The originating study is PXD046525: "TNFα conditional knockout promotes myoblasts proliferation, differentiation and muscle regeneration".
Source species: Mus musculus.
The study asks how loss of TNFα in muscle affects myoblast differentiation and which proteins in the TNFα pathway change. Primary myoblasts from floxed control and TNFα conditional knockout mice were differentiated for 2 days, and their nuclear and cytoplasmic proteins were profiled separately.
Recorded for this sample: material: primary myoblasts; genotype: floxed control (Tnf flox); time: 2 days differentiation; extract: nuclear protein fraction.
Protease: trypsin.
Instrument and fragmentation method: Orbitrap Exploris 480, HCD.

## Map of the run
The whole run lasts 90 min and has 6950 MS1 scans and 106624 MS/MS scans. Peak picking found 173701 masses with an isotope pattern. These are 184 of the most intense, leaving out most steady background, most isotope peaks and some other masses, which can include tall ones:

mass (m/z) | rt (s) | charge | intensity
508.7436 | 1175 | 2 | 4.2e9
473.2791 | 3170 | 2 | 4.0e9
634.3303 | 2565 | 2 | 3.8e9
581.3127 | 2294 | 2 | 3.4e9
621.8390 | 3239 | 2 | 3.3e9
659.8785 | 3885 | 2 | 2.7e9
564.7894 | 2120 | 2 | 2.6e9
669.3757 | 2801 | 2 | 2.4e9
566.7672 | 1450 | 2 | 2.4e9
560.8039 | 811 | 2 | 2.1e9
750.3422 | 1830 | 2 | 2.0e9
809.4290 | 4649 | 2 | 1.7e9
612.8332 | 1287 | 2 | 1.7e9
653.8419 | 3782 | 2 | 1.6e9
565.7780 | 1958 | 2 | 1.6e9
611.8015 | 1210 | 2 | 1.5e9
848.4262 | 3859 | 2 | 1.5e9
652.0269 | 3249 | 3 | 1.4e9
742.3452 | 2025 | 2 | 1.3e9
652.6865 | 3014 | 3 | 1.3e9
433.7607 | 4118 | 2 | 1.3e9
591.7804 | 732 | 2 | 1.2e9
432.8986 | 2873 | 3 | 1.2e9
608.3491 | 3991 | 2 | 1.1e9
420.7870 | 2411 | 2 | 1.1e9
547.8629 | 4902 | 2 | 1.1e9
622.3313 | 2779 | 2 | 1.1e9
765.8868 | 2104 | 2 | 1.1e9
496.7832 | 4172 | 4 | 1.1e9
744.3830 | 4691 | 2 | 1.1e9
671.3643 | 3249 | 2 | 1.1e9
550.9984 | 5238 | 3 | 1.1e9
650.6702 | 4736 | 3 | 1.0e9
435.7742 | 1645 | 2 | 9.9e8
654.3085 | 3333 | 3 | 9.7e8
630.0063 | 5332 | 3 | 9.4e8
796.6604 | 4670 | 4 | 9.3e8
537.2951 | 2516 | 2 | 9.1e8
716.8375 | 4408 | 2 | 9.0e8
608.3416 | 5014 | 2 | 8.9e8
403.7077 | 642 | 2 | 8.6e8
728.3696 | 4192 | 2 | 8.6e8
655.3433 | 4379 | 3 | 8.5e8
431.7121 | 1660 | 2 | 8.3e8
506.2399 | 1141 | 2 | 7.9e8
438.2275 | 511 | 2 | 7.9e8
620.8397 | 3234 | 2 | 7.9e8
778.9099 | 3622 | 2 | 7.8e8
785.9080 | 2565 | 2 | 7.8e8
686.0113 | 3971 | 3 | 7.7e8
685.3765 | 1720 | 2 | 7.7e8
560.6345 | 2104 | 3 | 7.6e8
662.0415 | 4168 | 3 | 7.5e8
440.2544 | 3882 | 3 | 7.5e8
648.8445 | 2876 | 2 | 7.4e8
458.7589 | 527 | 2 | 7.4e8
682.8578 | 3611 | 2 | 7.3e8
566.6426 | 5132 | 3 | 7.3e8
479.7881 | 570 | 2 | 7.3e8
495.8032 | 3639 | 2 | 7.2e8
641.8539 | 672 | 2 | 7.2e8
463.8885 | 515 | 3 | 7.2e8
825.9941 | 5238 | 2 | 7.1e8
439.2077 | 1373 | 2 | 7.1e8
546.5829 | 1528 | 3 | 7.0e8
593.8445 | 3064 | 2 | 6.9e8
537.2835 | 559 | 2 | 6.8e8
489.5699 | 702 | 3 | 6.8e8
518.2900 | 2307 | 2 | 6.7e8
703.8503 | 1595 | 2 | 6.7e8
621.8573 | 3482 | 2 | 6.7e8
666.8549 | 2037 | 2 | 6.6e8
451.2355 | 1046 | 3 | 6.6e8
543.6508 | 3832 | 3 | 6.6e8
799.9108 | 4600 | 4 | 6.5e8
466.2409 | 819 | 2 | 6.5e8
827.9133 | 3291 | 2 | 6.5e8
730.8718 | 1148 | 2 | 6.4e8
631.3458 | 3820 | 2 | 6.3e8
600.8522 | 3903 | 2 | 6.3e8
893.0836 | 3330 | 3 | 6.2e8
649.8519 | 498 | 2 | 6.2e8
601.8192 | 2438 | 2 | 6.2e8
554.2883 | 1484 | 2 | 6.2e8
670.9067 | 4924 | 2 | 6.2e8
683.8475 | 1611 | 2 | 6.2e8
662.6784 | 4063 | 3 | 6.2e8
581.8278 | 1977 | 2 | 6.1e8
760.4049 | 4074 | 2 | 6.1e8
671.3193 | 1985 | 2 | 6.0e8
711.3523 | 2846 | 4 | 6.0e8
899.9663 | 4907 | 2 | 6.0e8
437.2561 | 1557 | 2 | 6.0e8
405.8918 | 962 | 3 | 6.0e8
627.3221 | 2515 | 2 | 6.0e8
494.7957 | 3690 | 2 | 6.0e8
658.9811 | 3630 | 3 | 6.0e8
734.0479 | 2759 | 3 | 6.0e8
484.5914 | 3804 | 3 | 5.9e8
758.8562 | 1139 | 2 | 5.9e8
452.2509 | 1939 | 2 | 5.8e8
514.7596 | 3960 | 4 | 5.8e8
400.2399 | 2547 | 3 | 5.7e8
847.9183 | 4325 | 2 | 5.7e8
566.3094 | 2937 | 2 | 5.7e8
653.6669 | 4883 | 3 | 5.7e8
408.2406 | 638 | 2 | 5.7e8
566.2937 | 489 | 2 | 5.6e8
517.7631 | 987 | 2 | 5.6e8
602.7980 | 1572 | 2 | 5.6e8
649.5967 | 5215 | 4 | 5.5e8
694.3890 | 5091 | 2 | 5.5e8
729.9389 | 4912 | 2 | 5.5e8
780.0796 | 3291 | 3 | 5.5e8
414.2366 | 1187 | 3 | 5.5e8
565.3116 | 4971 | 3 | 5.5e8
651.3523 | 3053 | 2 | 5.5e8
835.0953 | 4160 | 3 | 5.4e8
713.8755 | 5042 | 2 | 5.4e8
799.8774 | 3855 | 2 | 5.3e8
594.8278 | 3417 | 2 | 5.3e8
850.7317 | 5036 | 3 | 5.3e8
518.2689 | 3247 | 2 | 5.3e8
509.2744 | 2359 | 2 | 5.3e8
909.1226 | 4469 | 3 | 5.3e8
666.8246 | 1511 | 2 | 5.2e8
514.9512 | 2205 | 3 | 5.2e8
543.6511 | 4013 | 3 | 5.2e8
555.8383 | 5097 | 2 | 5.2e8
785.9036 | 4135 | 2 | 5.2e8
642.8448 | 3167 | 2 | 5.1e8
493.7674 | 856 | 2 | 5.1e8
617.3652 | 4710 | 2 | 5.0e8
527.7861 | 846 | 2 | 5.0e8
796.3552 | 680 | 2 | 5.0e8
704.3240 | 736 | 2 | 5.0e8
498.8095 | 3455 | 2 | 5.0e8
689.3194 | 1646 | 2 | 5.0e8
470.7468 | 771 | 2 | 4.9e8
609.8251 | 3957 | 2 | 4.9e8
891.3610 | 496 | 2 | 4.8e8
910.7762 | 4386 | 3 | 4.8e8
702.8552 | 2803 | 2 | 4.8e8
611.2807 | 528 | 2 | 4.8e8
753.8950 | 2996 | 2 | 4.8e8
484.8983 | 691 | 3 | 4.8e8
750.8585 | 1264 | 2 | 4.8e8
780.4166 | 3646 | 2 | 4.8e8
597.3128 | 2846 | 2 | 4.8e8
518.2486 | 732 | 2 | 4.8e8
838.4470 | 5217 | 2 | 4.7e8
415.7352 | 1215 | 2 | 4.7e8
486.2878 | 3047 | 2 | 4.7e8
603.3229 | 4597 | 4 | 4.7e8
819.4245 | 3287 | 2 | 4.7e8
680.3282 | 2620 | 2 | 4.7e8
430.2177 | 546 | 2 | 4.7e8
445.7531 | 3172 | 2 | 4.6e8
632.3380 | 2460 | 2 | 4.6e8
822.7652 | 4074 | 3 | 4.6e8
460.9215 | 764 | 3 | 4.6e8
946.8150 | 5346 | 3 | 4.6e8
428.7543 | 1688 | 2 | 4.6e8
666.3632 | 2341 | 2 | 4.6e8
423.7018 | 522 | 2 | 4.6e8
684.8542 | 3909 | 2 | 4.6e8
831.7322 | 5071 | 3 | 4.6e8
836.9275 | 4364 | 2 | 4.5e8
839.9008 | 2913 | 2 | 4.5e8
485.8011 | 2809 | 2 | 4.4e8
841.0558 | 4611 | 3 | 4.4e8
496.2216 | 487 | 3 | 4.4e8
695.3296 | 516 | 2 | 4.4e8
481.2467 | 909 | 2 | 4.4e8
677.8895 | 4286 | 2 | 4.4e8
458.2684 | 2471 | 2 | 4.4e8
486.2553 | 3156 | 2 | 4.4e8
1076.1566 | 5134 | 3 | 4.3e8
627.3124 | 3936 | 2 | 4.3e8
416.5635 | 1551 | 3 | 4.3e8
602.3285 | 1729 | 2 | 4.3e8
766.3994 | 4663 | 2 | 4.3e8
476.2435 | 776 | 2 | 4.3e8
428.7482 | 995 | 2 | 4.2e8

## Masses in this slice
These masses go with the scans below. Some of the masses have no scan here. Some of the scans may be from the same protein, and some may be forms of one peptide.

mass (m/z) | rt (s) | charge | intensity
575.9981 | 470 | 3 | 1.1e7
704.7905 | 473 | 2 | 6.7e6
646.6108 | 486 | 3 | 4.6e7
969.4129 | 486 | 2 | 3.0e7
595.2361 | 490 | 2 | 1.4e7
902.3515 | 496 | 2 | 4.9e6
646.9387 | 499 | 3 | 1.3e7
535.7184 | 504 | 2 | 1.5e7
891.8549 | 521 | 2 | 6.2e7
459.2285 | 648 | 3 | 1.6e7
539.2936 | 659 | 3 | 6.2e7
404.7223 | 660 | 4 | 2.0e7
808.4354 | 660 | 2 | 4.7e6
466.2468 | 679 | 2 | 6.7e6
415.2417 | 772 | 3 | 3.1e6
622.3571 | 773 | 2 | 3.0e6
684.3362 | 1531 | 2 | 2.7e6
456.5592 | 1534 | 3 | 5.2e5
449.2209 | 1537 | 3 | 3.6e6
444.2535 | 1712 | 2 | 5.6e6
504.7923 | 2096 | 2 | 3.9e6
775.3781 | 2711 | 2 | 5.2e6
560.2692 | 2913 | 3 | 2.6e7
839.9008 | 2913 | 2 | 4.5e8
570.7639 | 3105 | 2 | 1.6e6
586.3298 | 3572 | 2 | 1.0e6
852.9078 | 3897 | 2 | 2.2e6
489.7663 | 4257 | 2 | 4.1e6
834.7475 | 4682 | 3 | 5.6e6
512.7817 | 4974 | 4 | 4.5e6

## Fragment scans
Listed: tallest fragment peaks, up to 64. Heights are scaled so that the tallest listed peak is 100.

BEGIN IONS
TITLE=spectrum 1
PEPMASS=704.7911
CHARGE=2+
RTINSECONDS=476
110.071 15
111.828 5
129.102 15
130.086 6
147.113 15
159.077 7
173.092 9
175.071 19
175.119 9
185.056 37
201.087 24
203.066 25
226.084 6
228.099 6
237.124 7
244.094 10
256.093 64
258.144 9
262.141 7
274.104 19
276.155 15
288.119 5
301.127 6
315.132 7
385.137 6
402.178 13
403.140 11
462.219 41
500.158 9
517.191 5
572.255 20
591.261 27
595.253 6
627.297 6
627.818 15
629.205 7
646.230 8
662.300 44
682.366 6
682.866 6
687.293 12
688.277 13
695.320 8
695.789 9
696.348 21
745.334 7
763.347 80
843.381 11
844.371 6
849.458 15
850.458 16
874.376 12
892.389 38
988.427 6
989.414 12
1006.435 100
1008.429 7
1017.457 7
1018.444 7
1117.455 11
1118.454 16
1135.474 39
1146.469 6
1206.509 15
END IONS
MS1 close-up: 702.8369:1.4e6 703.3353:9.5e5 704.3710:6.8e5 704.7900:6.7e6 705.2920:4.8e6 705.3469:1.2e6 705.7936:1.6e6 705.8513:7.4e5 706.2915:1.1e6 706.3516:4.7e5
Peaks accounted for: y1-H2O 129.102, y1-NH3 130.086, y1 147.113, int. SA 159.077, int. TA 173.092, a2 175.071, b2-H2O 185.056, int. AE 201.087, b2 203.066, int. EN-H2O 226.084, int. EN 244.094, b3-H2O 256.093, y2-H2O 258.144, b3 274.104, y2 276.155, int. SAE 288.119, int. AEN 315.132, b4-H2O 385.137, y4 462.219, b5-NH3 500.158, b5 517.191, y5 591.261, b6-NH3 629.205, b6 646.230, y6 662.300, parent-H2O^2+ 695.789, y7-H2O 745.334, y7 763.347, y8-H2O 874.376, y8 892.389, y9-H2O 988.427, y9-NH3 989.414, y9 1006.435, y10-H2O 1117.455, y10-NH3 1118.454, y10 1135.474, y11 1206.509
Peptide candidates:
  DSAENETAEGEEK [0.99]
From: Caldesmon 1 (Cald1, E9QA16)

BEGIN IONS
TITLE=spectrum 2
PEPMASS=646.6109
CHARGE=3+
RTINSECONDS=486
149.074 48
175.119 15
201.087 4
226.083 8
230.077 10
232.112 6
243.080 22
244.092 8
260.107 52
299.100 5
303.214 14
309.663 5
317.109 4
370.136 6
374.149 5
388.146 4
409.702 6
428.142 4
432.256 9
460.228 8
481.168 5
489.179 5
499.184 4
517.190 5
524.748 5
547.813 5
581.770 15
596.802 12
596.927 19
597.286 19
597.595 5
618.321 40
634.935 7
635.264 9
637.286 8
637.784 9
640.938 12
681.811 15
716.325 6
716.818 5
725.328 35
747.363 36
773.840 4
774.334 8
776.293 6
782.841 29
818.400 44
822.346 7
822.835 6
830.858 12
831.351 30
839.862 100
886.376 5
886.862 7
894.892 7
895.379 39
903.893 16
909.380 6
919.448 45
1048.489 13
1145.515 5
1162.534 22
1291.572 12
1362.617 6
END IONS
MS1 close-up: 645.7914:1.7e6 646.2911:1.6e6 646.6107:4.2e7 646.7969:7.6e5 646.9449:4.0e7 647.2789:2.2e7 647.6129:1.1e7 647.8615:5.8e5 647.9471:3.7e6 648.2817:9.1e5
Peaks accounted for: y1 175.119, int. AE 201.087, int. EN-H2O 226.083, int. ND 230.077, a2 232.112, b2-NH3 243.080, int. EN 244.092, b2 260.107, int. NDS-H2O 299.100, y2 303.214, y5^2+ 309.663, int. NDS 317.109, b3 374.149, int. NDSA 388.146, y7^2+ 409.702, y3 432.256, y8^2+ 460.228, b4 489.179, y9^2+ 524.748, y10^2+ 581.770, y5 618.321, y11-H2O^2+ 637.286, y11-NH3^2+ 637.784, parent-NH3^3+ 640.938, y12^2+ 681.811, y13-H2O^2+ 716.325, y13-NH3^2+ 716.818, y13^2+ 725.328, y6 747.363, y14-H2O^2+ 773.840, y14-NH3^2+ 774.334, b7 776.293, y14^2+ 782.841, y7 818.400, y15-H2O^2+ 830.858, y15-NH3^2+ 831.351, y15^2+ 839.862, y16-H2O^2+ 894.892, y16-NH3^2+ 895.379, y16^2+ 903.893, y8 919.448, y9 1048.489, y10-NH3 1145.515, y10 1162.534, y11 1291.572, y12 1362.617
Peptide candidates:
  MQNDSAENETAEGEEKR [0.99]
From: Caldesmon 1 (Cald1, E9QA16)

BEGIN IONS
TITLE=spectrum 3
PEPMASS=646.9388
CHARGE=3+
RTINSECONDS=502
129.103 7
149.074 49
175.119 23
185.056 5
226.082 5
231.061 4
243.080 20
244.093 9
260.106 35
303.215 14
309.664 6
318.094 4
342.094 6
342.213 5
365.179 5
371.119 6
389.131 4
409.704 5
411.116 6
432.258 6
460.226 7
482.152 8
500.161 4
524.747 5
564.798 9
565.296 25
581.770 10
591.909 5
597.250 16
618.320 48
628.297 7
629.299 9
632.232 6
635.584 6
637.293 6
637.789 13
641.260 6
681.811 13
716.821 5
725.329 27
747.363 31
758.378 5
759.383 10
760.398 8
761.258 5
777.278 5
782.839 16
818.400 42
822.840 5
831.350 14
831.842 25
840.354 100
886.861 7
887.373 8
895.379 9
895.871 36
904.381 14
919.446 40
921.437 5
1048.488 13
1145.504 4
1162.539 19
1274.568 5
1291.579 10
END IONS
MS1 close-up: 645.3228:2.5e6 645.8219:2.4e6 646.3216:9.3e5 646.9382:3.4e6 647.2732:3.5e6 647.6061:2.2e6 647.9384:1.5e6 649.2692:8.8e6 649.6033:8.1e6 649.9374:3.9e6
Compared with scan 2, the neutral mass is about 0.98 Da heavier. Shared peaks include that scan's y9, y9^2+, y10, y10^2+, y11, y12^2+, y13^2+ and y14^2+. Moved by the same mass, divided by the ion's charge: scan 2's b7 to 777.278, y15^2+ to 840.354, y16^2+ to 904.381.
Peaks accounted for: y1 175.119, int. N(+0.98)D 231.061, b2-NH3 243.080, int. QN(+0.98) 244.093, b2 260.106, y2 303.215, y5^2+ 309.664, int. N(+0.98)DS 318.094, y6-H2O^2+ 365.179, int. N(+0.98)DSA 389.131, y7^2+ 409.704, y3 432.258, y8^2+ 460.226, y9^2+ 524.747, y10^2+ 581.770, y5 618.320, y11-H2O^2+ 637.293, parent-NH3^3+ 641.260, y12^2+ 681.811, y13-NH3^2+ 716.821, y13^2+ 725.329, y6 747.363, b7 777.278, y14^2+ 782.839, y7 818.400, y15-H2O^2+ 831.350, y15-NH3^2+ 831.842, y15^2+ 840.354, y16-H2O^2+ 895.379, y16-NH3^2+ 895.871, y16^2+ 904.381, y8 919.446, y9 1048.488, y10-NH3 1145.504, y10 1162.539, y11 1291.579
Peptide candidates:
  MQN(+0.98)DSAENETAEGEEKR [0.99]
From: Caldesmon 1 (Cald1, E9QA16)

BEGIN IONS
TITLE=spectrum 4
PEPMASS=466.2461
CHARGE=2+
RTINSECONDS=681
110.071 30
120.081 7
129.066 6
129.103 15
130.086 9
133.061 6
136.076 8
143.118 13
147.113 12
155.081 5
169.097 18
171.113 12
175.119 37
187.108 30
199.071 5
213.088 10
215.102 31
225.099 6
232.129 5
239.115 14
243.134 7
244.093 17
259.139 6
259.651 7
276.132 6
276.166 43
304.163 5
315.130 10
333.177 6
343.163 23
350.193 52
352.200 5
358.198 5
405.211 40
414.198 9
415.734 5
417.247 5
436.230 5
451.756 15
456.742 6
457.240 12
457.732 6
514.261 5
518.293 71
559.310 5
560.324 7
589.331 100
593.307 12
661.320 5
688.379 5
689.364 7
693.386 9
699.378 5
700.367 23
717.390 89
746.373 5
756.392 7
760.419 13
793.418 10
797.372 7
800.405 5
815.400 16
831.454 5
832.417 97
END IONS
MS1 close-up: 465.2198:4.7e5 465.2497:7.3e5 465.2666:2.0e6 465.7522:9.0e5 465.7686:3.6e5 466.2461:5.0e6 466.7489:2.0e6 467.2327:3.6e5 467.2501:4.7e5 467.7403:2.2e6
Peaks accounted for: y1 175.119, a2 187.108, b2 215.102, int. LE 243.134, int. DQ 244.093, y2-NH3 259.139, y4^2+ 259.651, y2 276.166, int. DQA 315.130, b3 343.163, y6-H2O^2+ 350.193, y3 405.211, b4 414.198, parent-H2O^2+ 457.240, parent-NH3^2+ 457.732, y4 518.293, y5 589.331, y6-H2O 699.378, y6-NH3 700.367, y6 717.390, y7 832.417
Peptide candidates:
  VDQALETR [0.99]
From: Integrin alpha-7 (Itga7, Q61738)

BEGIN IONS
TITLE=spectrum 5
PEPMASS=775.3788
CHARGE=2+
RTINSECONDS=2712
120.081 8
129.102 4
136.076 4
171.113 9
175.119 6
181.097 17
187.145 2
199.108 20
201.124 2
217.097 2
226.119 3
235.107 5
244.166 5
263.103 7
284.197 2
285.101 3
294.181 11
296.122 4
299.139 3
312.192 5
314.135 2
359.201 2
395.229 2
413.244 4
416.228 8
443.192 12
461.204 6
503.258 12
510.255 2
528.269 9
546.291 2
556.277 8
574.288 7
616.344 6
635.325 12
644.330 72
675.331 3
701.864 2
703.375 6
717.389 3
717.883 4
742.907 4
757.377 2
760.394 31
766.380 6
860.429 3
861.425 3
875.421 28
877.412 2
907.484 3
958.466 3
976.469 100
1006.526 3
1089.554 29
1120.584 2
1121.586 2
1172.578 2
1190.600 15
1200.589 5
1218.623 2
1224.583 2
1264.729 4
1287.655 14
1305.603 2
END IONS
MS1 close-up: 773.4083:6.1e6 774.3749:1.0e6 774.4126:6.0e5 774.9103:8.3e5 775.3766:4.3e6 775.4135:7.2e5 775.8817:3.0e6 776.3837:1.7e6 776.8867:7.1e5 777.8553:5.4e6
Peaks accounted for: Imm-F 120.081, int. PT-CO 171.113, y1 175.119, int. PT-H2O 181.097, int. PT 199.108, int. SL 201.124, a2 235.107, b2 263.103, int. PTI-H2O 294.181, int. DPT-H2O 296.122, int. PTI 312.192, int. DPT 314.135, y3 359.201, y4 416.228, b4-H2O 443.192, b4 461.204, y5 503.258, int. PTITD 528.269, a5 546.291, b5-H2O 556.277, b5 574.288, y6 616.344, y13-H2O^2+ 635.325, y13^2+ 644.330, b6 675.331, y7 703.375, y8 760.394, parent-H2O^2+ 766.380, y9 875.421, y10-H2O 958.466, y10 976.469, y11 1089.554, y12 1190.600, y13 1287.655
Peptide candidates:
  FDPTITDGSLSGPSR [0.99]
From: Caldesmon 1 (Cald1, E9QA16)

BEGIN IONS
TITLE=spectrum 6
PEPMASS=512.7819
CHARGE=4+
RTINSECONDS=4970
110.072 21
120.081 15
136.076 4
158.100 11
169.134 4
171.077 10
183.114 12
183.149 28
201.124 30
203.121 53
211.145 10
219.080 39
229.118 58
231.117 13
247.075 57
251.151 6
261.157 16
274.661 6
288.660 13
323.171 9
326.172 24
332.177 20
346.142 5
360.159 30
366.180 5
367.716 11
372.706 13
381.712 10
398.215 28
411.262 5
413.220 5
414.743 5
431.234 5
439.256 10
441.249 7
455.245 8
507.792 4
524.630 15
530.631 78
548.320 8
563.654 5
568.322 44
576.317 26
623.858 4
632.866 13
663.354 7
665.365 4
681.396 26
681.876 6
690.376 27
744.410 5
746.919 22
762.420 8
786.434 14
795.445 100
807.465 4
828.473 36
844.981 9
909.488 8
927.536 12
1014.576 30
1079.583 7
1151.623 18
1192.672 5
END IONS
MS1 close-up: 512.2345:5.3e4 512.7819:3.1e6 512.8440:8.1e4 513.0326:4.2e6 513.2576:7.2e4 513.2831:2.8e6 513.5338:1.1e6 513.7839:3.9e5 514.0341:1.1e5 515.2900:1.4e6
Peaks accounted for: Imm-H 110.072, Imm-F 120.081, int. PI-CO 183.149, a2 201.124, int. MV-CO 203.121, int. PI 211.145, int. DM-CO 219.080, b2 229.118, int. MV 231.117, int. DM 247.075, int. LH 251.151, y3 261.157, int. PID 326.172, int. DMV 346.142, b3 360.159, int. DLH 366.180, y4 398.215, y8^2+ 414.743, int. PIDL 439.256, y10^2+ 507.792, y15^3+ 530.631, y16^3+ 563.654, y6 568.322, y11^2+ 576.317, y12-H2O^2+ 623.858, y12^2+ 632.866, y13^2+ 690.376, y14^2+ 746.919, y15-H2O^2+ 786.434, y15^2+ 795.445, y8 828.473, y16^2+ 844.981, y9 927.536, y10 1014.576, y11 1151.623
Peptide candidates:
  IDMVPIDLHSVFLGIHGGK [0.99]
From: Interleukin-1 receptor antagonist protein (Il1rn, P25085)

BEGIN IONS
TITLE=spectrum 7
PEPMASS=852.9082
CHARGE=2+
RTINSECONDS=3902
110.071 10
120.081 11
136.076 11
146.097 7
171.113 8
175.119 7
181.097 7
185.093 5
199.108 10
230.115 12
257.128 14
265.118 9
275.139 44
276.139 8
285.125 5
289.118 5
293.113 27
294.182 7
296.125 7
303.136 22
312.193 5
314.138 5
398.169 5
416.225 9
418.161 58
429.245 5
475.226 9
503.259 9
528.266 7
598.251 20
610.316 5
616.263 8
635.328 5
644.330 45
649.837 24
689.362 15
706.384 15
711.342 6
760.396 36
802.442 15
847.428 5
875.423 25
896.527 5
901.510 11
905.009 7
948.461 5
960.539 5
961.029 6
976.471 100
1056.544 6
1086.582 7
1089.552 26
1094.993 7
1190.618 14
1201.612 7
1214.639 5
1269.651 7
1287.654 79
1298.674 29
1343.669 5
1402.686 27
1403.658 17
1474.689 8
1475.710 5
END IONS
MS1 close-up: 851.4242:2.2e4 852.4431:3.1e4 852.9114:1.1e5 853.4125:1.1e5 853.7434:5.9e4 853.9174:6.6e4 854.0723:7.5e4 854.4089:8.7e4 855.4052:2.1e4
Compared with scan 5, this peptide measures about 155.06 Da heavier. The peaks in common include scan 5's y5, y8, y9, y10, y11, y12, y13 and y13^2+. Shifted by that mass: scan 5's b2 to 418.161 (b3 here), b4 to 616.263 (b5 here).
Peaks accounted for: Imm-F 120.081, int. PT-CO 171.113, y1 175.119, int. PT-H2O 181.097, int. PS 185.093, int. PT 199.108, a2 275.139, b2-H2O 285.125, int. PTI-H2O 294.182, int. DPT-H2O 296.125, b2 303.136, int. PTI 312.193, int. DPT 314.138, y4 416.225, b3 418.161, y5 503.259, int. PTITD 528.266, b5-H2O 598.251, b5 616.263, y13-H2O^2+ 635.328, y13^2+ 644.330, b6-H2O 711.342, y8 760.396, y9 875.423, y10 976.471, y11 1089.552, y12 1190.618, y13-H2O 1269.651, y13 1287.654, y14 1402.686
Peptide candidates:
  (+26.02)-EFDPTITDGSLSGPSR [0.85]
From: Caldesmon 1 (Cald1, E9QA16)

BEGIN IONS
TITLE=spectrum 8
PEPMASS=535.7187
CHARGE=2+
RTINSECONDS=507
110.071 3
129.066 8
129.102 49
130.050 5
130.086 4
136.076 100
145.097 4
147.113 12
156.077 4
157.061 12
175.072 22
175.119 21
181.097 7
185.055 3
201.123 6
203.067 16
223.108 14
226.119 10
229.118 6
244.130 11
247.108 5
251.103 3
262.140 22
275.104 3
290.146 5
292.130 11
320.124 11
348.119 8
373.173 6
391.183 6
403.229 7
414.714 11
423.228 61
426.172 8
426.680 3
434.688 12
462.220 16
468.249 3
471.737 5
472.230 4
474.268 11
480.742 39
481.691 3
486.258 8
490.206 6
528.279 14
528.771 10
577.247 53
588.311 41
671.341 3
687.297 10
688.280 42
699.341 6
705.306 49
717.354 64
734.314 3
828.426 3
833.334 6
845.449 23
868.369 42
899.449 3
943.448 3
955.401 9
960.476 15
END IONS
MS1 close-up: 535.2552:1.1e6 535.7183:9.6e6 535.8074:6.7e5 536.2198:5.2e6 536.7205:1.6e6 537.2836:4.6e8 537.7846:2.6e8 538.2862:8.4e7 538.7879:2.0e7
Peaks accounted for: y1-H2O 129.102, y1-NH3 130.086, Imm-Y 136.076, y1 147.113, a2 175.072, b2-H2O 185.055, b2 203.067, int. SY-CO 223.108, y2-H2O 244.130, int. SY 251.103, y2 262.140, int. YQ 292.130, b3-H2O 348.119, y3-H2O 373.173, y3 391.183, y7-NH3^2+ 426.172, y7^2+ 434.688, y4 462.220, y5 577.247, y6-H2O 687.297, y6-NH3 688.280, y6 705.306, y7 868.369, y8 955.401
Peptide candidates:
  N(+0.98)SYQDAEDK [0.99]
From: Caldesmon 1 (Cald1, E9QA16)

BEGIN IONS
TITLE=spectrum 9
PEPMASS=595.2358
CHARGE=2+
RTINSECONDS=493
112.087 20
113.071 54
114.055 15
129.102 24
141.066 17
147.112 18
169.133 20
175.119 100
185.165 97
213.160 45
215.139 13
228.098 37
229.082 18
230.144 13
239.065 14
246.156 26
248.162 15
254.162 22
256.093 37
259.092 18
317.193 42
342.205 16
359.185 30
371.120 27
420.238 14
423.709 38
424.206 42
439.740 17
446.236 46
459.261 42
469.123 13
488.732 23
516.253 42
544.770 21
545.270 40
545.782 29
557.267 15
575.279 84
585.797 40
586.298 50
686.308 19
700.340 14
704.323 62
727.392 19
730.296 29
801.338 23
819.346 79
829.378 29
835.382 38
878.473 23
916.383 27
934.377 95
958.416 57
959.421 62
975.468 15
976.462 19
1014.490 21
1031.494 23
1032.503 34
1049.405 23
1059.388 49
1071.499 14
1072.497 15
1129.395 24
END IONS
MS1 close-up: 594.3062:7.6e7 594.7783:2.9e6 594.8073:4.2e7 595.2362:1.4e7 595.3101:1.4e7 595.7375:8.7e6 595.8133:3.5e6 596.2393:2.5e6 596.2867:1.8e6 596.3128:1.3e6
Peaks accounted for: Imm-R-NH3 112.087, a1 113.071, b1 141.066, y1 175.119, a2 228.098, b2-NH3 239.065, y2 246.156, b2 256.093, y3 317.193, b3 371.120, y4 446.236, b4-NH3 469.123, y5-H2O 557.267, y5 575.279, y6-H2O 686.308, y6 704.323, y7-H2O 801.338, y7 819.346, y8 934.377, y9 1049.405
Peptide candidates:
  (+26.02)-NDDDEEEAAR [0.90]
From: Caldesmon 1 (Cald1, E9QA16)

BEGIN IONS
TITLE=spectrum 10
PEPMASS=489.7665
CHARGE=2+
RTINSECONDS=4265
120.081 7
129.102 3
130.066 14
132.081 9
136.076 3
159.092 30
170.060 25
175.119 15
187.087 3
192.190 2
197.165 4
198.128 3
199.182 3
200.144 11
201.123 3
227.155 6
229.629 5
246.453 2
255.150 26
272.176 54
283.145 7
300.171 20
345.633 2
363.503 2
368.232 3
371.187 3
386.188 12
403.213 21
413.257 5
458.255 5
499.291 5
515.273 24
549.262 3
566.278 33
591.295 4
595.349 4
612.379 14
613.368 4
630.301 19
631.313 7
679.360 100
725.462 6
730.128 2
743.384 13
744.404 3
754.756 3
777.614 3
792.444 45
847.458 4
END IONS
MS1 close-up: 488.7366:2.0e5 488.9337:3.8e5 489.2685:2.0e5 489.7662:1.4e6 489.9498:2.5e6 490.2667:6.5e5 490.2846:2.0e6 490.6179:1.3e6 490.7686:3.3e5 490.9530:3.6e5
Peaks accounted for: Imm-Y 136.076, Imm-W 159.092, y1 175.119, a2 272.176, b2 300.171, y3-NH3 386.188, y3 403.213, b3 413.257, y4 566.278, y5 679.360, y6 792.444
Peptide candidates:
  WLLYPMR [0.99]
From: Integrin alpha-7 (Itga7, Q61738)
Likely also present: KLEQLLLDGPWR, charge 3, m/z 489.95; its peaks: y3 458.255, b4 499.291, y4 515.273, y5 630.301, b6 725.462, y6 743.384

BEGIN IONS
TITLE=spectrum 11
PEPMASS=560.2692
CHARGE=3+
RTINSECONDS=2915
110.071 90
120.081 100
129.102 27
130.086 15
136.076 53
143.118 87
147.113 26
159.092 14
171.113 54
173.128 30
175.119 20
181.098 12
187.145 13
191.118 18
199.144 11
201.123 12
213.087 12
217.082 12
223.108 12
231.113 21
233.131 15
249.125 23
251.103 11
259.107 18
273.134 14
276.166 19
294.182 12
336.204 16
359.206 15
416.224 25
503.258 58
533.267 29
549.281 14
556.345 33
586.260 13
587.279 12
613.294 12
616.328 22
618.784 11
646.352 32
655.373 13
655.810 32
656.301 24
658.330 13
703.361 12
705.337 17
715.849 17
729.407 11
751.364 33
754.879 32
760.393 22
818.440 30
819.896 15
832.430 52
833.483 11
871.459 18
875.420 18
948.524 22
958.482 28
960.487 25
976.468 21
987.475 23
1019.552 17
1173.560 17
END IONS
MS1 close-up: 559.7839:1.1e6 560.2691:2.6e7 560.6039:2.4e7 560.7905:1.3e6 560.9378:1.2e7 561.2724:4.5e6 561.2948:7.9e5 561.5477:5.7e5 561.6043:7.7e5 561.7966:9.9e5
Compared with scan 7, the neutral mass is about 26.02 Da lighter. Recurring here: that scan's y1, y4, y5, y8, y9 and y10.
Peaks accounted for: Imm-F 120.081, y1 175.119, a2 249.125, b2-H2O 259.107, y3 359.206, y4 416.224, y5 503.258, y7 703.361, y8 760.393, y9 875.420, y10 976.468, y12-NH3 1173.560
Peptide candidates:
  EFDPTITDGSLSGPSR [0.99]
From: Caldesmon 1 (Cald1, E9QA16)

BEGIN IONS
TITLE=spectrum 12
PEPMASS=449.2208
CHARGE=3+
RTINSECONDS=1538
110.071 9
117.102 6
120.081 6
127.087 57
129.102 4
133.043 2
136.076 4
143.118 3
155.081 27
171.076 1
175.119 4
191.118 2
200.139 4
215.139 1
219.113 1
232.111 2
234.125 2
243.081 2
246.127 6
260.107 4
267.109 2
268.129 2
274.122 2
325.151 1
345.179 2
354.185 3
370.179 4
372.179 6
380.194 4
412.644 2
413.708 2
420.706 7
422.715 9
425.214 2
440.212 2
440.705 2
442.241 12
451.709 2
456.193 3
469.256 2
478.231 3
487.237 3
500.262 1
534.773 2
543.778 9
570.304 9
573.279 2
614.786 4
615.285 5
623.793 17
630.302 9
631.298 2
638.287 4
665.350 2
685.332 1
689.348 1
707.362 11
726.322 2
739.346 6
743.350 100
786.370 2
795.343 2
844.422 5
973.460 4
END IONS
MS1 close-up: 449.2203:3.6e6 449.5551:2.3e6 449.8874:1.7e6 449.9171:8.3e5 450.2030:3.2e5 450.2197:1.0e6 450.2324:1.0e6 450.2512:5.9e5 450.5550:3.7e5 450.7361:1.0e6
Peaks accounted for: Imm-H 110.071, Imm-F 120.081, Imm-C(cam) 133.043, y1 175.119, a2 232.111, b2 260.107, y5-H2O^2+ 345.179, y5^2+ 354.185, int. IEH 380.194, y6-H2O^2+ 413.708, y6^2+ 422.715, y3 469.256, y7-H2O^2+ 478.231, y7^2+ 487.237, y8-H2O^2+ 534.773, y8^2+ 543.778, y4 570.304, y9-H2O^2+ 614.786, y9-NH3^2+ 615.285, y9^2+ 623.793, y5-H2O 689.348, y5 707.362, y6 844.422, y7 973.460
Peptide candidates:
  VC(+57.02)IEHHTFFR [0.99]
From: Band 4.1-like protein 1 (Epb41l1, Q9Z2H5)

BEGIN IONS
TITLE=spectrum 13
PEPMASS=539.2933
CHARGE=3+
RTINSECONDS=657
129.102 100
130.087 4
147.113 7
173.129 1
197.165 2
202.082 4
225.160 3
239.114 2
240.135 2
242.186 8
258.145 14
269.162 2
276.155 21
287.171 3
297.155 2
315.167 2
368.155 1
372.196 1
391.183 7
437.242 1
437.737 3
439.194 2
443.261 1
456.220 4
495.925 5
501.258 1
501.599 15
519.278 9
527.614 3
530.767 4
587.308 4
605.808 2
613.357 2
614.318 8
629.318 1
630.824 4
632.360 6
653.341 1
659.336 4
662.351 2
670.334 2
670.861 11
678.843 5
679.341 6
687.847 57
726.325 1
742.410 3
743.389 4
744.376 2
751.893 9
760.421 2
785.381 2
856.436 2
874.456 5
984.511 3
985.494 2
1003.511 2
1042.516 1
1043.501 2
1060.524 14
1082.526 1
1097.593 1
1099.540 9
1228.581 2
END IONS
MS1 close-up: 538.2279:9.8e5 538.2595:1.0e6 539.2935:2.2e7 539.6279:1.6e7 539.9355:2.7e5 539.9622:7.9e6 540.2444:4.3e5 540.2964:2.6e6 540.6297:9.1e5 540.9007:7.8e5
Peaks accounted for: y1-H2O 129.102, y1-NH3 130.087, y1 147.113, int. GGS 202.082, b2-NH3 225.160, b2 242.186, y2-H2O 258.145, y2 276.155, int. GGSL 315.167, y6-NH3^2+ 372.196, y3 391.183, y7^2+ 437.737, b5 443.261, y14^3+ 501.599, y4 519.278, y9^2+ 530.767, y10^2+ 587.308, y11^2+ 630.824, y5 632.360, y12^2+ 659.336, b13-NH3^2+ 662.351, b13^2+ 670.861, y13-H2O^2+ 678.843, y13-H2O^2+ isotope 679.341, y13^2+ 687.847, b8 742.410, y6-NH3 743.389, y14^2+ 751.893, y6 760.421, y7 874.456, b10 984.511, y8-H2O 985.494, y8 1003.511, y9-H2O 1042.516, y9-NH3 1043.501, y9 1060.524, b11 1097.593
Peptide candidates:
  LKGGSLGENQIKDEK [0.99]
From: Caldesmon 1 (Cald1, E9QA16)

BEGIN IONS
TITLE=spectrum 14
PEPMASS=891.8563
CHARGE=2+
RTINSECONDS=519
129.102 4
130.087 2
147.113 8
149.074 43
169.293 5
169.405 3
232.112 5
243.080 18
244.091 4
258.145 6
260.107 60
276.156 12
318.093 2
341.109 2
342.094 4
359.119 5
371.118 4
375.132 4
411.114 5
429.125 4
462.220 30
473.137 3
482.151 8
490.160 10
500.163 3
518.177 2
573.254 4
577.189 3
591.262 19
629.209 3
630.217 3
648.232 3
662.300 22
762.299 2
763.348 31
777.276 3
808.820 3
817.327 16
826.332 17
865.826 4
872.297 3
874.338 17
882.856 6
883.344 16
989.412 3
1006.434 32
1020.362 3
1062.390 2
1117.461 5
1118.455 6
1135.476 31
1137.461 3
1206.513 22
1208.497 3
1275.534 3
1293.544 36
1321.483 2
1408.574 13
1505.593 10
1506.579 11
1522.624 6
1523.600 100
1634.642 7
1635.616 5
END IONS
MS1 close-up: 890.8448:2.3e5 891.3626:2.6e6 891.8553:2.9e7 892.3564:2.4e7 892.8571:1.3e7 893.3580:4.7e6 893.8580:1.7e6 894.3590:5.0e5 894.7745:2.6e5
Compared with scan 3, this peptide measures about 156.10 Da lighter. Shared peaks include scan 3's b2 and b7. Shifted by that mass: scan 3's y2 to 147.113 (y1 here), y3 to 276.156 (y2 here), y5 to 462.220 (y4 here), y6 to 591.262 (y5 here), y7 to 662.300 (y6 here).
Peaks accounted for: y1-H2O 129.102, y1-NH3 130.087, y1 147.113, a2 232.112, b2-NH3 243.080, int. QN(+0.98) 244.091, y2-H2O 258.145, b2 260.107, y2 276.156, int. N(+0.98)DS 318.093, int. QN(+0.98)D 359.119, b3 375.132, y4 462.220, b4-NH3 473.137, b4 490.160, y5-H2O 573.254, b5 577.189, y5 591.262, b6-H2O 630.217, b6 648.232, y6 662.300, y14^2+ 762.299, y7 763.348, b7 777.276, y15-H2O^2+ 817.327, y15^2+ 826.332, parent-H2O^2+ 882.856, parent-NH3^2+ 883.344, y9-NH3 989.412, y9 1006.434, b9 1020.362, y10-H2O 1117.461, y10-NH3 1118.455, y10 1135.476, y11 1206.513, y12-H2O 1275.534, y12 1293.544, b12 1321.483, y13 1408.574, y14-H2O 1505.593, y14-NH3 1506.579, y14 1523.600, y15-NH3 1634.642
Peptide candidates:
  MQN(+0.98)DSAENETAEGEEK [0.99]
From: Caldesmon 1 (Cald1, E9QA16)

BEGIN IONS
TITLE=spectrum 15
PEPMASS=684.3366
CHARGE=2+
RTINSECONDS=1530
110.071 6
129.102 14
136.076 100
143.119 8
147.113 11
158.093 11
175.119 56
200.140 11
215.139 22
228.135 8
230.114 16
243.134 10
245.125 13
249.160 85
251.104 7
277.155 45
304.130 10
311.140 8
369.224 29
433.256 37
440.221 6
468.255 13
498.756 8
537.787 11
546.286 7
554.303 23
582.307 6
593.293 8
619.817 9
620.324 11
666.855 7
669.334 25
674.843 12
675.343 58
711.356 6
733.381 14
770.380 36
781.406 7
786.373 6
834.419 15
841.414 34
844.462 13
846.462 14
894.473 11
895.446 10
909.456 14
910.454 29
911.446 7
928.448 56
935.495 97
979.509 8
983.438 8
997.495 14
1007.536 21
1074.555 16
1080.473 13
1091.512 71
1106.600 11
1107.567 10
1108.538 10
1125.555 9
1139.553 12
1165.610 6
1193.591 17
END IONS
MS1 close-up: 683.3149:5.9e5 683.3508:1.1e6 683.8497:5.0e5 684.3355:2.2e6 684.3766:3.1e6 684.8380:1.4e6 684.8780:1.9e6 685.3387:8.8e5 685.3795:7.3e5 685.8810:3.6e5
Peaks accounted for: Imm-Y 136.076, y1-NH3 158.093, y1 175.119, a2 249.160, int. YS 251.104, b2 277.155, y3 369.224, b3 440.221, y5 554.303, y6 669.334, y7 770.380, y8 841.414, y9 928.448, y10 1091.512
Peptide candidates:
  YLYSATDGQPPR [0.99]
From: Chondroitin sulfate synthase 1 (Chsy1, Q6ZQ11)
Likely also present: LYRPGSVAYVSR, charge 2, m/z 684.38; its peaks: b3 433.256, b8 844.462, y9 935.495, b9 1007.536, b10 1106.600

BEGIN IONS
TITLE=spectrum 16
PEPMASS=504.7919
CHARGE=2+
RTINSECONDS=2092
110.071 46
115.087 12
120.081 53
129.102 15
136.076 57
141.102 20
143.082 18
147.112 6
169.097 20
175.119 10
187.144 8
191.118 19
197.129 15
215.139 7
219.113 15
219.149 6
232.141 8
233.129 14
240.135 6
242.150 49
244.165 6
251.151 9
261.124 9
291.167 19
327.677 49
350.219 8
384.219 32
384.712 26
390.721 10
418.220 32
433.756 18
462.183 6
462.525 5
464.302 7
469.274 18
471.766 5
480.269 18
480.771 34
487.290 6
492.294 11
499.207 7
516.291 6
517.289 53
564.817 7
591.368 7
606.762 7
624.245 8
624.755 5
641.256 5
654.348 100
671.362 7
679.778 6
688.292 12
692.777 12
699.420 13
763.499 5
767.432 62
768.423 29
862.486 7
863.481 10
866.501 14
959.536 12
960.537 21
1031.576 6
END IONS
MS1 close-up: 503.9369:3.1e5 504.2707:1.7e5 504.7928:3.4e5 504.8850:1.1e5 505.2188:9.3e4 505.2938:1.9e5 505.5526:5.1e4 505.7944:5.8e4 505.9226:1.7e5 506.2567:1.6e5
Peaks accounted for: Imm-H 110.071, a2 115.087, b2 143.082, y1 175.119, y2 232.141, b3 242.150, int. LH 251.151, y5^2+ 327.677, int. VLH 350.219, y6^2+ 384.219, y3 418.220, y7^2+ 433.756, a5 464.302, y8^2+ 469.274, b5 492.294, y4 517.289, b6 591.368, y5 654.348, y6 767.432, y7 866.501
Peptide candidates:
  AAVLHVWGR [0.99]
From: Integrin alpha-7 (Itga7, Q61738)

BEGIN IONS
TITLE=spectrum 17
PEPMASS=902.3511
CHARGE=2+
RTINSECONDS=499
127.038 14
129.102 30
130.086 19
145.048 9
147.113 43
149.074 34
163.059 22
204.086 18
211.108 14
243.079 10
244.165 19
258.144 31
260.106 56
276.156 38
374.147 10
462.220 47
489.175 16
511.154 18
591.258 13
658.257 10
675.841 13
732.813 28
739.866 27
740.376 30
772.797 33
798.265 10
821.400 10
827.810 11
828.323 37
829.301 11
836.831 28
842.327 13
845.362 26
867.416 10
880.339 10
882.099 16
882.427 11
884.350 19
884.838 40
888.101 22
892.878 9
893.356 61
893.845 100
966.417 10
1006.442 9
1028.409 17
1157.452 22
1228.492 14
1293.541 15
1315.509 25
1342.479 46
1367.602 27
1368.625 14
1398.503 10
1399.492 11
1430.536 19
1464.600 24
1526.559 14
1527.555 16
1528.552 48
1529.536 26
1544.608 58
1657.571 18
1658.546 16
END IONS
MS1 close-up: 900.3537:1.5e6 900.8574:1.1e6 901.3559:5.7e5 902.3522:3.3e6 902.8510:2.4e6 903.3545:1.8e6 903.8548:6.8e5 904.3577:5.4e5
Against scan 14, this peptide measures about 20.99 Da heavier. Recurring here: that scan's b2, y1, y2, y4, y5 and y9. Moved by the same mass, divided by the ion's charge: scan 14's b7 to 798.265, b12 to 1342.479, y14 to 1544.608, y14^2+ to 772.797, y15^2+ to 836.831.
Peaks accounted for: y1-H2O 129.102, y1-NH3 130.086, y1 147.113, b2-NH3 243.079, y2-H2O 258.144, b2 260.106, y2 276.156, b3 374.147, y4 462.220, b4 489.175, y5 591.258, y12^2+ 658.257, y14^2+ 772.797, b7 798.265, y15-H2O^2+ 827.810, y15-NH3^2+ 828.323, y15^2+ 836.831, parent-H2O^2+ 893.356, parent-NH3^2+ 893.845, y9 1006.442, y10 1157.452, y11 1228.492, y12 1315.509, b12 1342.479, b13 1399.492, y13 1430.536, y14-H2O 1526.559, y14-NH3 1527.555, b14 1528.552, y14 1544.608, b15 1657.571
Peptide candidates:
  MQNDSAENETAEGEEK with a sodium ion in place of a proton (+21.982 Da); the site is not settled [0.90]
From: Caldesmon 1 (Cald1, E9QA16)

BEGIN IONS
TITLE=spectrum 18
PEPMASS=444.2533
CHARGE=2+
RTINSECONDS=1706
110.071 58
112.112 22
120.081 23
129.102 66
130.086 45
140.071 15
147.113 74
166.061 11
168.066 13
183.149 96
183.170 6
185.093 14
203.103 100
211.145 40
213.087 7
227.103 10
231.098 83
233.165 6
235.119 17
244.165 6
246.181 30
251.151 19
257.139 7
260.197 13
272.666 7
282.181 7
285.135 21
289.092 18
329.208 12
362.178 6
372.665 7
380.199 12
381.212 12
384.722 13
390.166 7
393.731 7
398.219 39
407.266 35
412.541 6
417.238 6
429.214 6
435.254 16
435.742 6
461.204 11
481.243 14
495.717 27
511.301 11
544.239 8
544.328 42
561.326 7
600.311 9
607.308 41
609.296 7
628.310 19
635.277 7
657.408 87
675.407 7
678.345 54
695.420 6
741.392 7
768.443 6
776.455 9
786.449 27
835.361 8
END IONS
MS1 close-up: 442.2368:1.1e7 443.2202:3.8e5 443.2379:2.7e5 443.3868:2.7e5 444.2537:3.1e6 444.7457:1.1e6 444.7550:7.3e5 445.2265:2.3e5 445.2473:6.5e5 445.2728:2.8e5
Peaks accounted for: Imm-H 110.071, Imm-F 120.081, y1-H2O 129.102, y1-NH3 130.086, y1 147.113, a2 203.103, b2-H2O 213.087, b2 231.098, int. IH 251.151, int. HF-CO 257.139, y2 260.197, y4^2+ 272.666, int. HF 285.135, y5^2+ 329.208, y6-H2O^2+ 384.722, y6^2+ 393.731, int. IHF 398.219, y3 407.266, parent-NH3^2+ 435.742, b4 481.243, int. IHFL 511.301, y4 544.328, a5 600.311, b5 628.310, y5 657.408, b6 741.392, y6-H2O 768.443, y6 786.449
Peptide candidates:
  TEIHFLK [0.99]
From: Integrin alpha-7 (Itga7, Q61738)

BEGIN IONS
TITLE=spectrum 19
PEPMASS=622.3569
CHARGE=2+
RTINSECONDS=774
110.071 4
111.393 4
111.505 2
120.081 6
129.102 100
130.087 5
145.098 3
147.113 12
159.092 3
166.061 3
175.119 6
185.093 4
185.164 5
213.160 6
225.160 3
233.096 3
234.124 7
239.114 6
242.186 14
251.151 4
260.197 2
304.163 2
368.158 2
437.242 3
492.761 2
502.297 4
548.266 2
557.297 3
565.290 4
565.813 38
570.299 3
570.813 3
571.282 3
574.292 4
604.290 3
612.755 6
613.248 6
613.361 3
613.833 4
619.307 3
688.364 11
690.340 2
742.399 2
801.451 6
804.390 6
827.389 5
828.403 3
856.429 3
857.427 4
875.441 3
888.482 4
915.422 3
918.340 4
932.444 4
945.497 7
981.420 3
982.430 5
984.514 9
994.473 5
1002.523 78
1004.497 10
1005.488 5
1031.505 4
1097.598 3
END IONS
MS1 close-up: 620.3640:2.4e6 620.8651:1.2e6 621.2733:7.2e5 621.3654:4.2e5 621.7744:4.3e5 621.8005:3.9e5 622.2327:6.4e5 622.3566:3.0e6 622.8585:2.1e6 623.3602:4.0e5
Relative to scan 13, this peptide measures about 372.16 Da lighter. Shared peaks include that scan's b2, b10, b11 and y1. Shifted by that mass, divided by the ion's charge: that scan's y5 to 260.197 (y2 here), y7 to 502.297 (y4 here), y9 to 688.364 (y6 here), y14^2+ to 565.813 (y11^2+ here).
Peaks accounted for: y1-H2O 129.102, y1-NH3 130.087, y1 147.113, b2-NH3 225.160, b2 242.186, y2 260.197, b10^2+ 492.761, y4 502.297, y11-NH3^2+ 557.297, y11^2+ 565.813, b7 613.361, parent-NH3^2+ 613.833, y6 688.364, y7 801.451, y8 888.482, y9 945.497, b10 984.514, y10 1002.523, b11 1097.598
Peptide candidates:
  LKGGSLGENQIK [0.99]
From: Caldesmon 1 (Cald1, E9QA16)
Likely also present: VLVQNAAGSQEK, charge 2, m/z 622.34; its peaks: b2 213.160, y5 548.266, y6 619.307, y7 690.340, y8 804.390, y9 932.444

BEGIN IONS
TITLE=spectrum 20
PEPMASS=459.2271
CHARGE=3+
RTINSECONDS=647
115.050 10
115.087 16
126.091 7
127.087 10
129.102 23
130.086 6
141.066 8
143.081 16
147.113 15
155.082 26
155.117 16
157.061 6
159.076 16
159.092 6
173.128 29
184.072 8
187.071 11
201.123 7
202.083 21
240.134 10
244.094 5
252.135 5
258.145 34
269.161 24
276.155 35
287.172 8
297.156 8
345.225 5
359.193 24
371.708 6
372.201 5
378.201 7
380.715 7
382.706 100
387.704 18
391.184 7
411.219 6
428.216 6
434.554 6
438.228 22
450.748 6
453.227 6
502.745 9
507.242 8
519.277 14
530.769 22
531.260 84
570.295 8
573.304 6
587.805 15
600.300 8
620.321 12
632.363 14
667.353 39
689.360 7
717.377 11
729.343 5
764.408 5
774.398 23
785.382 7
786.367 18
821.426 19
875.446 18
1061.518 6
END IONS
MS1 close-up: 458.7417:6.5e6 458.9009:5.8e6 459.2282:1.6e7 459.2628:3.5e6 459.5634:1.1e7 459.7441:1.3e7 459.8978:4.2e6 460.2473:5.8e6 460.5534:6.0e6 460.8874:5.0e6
Against scan 13, this peptide measures about 240.20 Da lighter. Recurring here: that scan's y1, y2, y3, y4 and y5.
Peaks accounted for: b2 115.050, y1-H2O 129.102, y1-NH3 130.086, y1 147.113, b3-H2O 184.072, b3 202.083, y2-H2O 258.145, y2 276.155, b4-H2O 297.156, y6-H2O^2+ 371.708, y6-NH3^2+ 372.201, y6^2+ 380.715, y3 391.184, y7^2+ 438.228, parent-H2O^3+ 453.227, y8^2+ 502.745, y4 519.277, y9^2+ 531.260, y10^2+ 587.805, y5 632.363, y7 875.446, y9 1061.518
Peptide candidates:
  GGSLGEN(+0.98)QIKDEK [0.98]
From: Caldesmon 1 (Cald1, E9QA16)

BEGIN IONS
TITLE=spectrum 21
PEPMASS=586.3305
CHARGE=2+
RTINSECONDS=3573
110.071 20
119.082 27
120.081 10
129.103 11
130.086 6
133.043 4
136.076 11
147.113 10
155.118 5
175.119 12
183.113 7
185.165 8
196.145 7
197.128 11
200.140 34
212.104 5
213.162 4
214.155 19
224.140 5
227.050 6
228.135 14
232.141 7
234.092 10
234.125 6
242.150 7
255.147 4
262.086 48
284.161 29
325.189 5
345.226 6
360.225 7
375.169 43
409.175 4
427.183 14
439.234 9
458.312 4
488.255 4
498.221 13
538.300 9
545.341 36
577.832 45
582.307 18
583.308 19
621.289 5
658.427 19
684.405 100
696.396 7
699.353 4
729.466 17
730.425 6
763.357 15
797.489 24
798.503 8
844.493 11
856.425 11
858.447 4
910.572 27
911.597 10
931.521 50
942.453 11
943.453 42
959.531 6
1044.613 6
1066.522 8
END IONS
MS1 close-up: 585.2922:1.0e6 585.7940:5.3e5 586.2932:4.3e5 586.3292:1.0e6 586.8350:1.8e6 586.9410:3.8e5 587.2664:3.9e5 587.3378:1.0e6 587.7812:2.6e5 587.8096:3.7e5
Peaks accounted for: y1-H2O 129.103, y1-NH3 130.086, Imm-C(cam) 133.043, y1 147.113, a2 234.092, b2 262.086, int. IPN 325.189, y3 360.225, b3 375.169, int. PNLN 439.234, b4 488.255, int. PNLNV 538.300, y6 684.405, b6 699.353, y7 797.489, y8 910.572
Peptide candidates:
  TC(+57.02)LIPNLNVK [0.99]
From: Chondroitin sulfate synthase 1 (Chsy1, Q6ZQ11)

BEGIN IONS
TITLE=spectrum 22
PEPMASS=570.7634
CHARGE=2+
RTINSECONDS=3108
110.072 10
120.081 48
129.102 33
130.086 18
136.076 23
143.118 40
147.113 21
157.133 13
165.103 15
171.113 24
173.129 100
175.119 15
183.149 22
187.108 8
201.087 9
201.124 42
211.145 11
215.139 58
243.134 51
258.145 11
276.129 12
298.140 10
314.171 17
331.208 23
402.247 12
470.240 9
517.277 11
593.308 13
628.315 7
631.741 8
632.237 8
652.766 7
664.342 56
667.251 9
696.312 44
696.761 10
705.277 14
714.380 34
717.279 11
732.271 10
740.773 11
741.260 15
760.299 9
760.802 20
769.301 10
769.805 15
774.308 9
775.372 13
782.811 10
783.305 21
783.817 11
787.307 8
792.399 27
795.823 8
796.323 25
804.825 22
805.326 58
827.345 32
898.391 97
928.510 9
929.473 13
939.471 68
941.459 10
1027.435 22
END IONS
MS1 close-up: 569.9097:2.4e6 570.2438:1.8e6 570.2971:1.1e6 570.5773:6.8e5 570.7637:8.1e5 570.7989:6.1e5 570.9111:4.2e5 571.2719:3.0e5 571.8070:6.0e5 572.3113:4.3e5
Peaks accounted for: Imm-F 120.081, y1 175.119, a2 215.139, b2 243.134, b3 314.171, y3 331.208, y5 593.308, y6 696.312, y8 898.391, y9 1027.435
Peptide candidates:
  LEAMCFDGVR [0.99]
From: Eukaryotic translation initiation factor 1A (Eif1a, Q60872)

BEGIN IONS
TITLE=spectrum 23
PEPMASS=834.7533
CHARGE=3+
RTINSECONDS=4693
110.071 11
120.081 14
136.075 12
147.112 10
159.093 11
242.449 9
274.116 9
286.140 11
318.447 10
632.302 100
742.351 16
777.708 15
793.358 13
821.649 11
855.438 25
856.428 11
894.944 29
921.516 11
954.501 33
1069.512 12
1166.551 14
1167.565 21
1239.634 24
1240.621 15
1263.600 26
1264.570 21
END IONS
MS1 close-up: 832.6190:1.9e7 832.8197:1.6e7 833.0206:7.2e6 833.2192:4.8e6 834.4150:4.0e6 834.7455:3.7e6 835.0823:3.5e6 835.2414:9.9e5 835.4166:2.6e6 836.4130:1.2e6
Peaks accounted for: Imm-H 110.071, Imm-F 120.081, Imm-Y 136.075, int. VAD 286.140, y10^2+ 632.302, b7 742.351, y6 793.358, b8 855.438, b9 954.501, y8 1069.512, y9 1166.551, b12 1239.634, y10 1263.600
Peptide candidates:
  IAAHSFDLVVADPPYLSEEC(+57.02)LR [0.90]
From: EEF1A lysine methyltransferase 1 (Eef1akmt1, Q9CY45)

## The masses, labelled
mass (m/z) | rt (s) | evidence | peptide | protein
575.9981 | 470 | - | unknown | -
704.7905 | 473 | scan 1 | DSAENETAEGEEK | Cald1
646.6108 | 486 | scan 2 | MQNDSAENETAEGEEKR | Cald1
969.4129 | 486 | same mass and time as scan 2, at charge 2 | MQNDSAENETAEGEEKR | Cald1
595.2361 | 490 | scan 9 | (+26.02)-NDDDEEEAAR | Cald1
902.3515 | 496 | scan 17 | MQNDSAENETAEGEEK, carrying a sodium ion in place of a proton (+21.982 Da) at an undetermined site | Cald1
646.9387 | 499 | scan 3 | MQN(+0.98)DSAENETAEGEEKR | Cald1
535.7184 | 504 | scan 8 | N(+0.98)SYQDAEDK | Cald1
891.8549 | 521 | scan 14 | MQN(+0.98)DSAENETAEGEEK | Cald1
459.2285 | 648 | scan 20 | GGSLGEN(+0.98)QIKDEK | Cald1
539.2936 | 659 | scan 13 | LKGGSLGENQIKDEK | Cald1
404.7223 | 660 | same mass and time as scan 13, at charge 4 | LKGGSLGENQIKDEK | Cald1
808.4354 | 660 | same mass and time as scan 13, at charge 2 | LKGGSLGENQIKDEK | Cald1
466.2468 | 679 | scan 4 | VDQALETR | Itga7
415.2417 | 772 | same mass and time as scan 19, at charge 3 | LKGGSLGENQIK | Cald1
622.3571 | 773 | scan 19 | LKGGSLGENQIK | Cald1
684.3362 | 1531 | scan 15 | YLYSATDGQPPR | Chsy1
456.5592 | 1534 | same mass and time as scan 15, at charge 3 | YLYSATDGQPPR | Chsy1
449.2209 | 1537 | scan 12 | VC(+57.02)IEHHTFFR | Epb41l1
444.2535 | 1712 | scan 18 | TEIHFLK | Itga7
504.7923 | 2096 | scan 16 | AAVLHVWGR | Itga7
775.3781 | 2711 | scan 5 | FDPTITDGSLSGPSR | Cald1
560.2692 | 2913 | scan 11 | EFDPTITDGSLSGPSR | Cald1
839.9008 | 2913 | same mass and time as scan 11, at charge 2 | EFDPTITDGSLSGPSR | Cald1
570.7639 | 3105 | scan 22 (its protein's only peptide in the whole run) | LEAMCFDGVR | Eif1a (rests on one peptide)
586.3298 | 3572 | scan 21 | TC(+57.02)LIPNLNVK | Chsy1
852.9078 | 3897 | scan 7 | (+26.02)-EFDPTITDGSLSGPSR | Cald1
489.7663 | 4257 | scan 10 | WLLYPMR | Itga7
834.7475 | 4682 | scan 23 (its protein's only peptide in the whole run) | IAAHSFDLVVADPPYLSEEC(+57.02)LR | Eef1akmt1 (rests on one peptide)
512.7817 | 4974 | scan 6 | IDMVPIDLHSVFLGIHGGK | Il1rn

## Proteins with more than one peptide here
- Scans 1, 2, 3, 5, 7, 8, 9, 11, 13, 14, 17, 19 and 20: 10 peptides of Caldesmon 1 (Cald1, E9QA16). These scans cover residues 30-39, 120-135, 137-153, 175-183 and 196-210 of its 536 residues.
- Scans 4, 10, 16 and 18: 4 peptides of Integrin alpha-7 (Itga7, Q61738). These scans cover residues 150-157, 672-678, 918-924 and 1012-1020 of its 1179 residues.
- Scans 15 and 21: 2 peptides of Chondroitin sulfate synthase 1 (Chsy1, Q6ZQ11). These scans cover residues 382-393 and 556-565 of its 800 residues.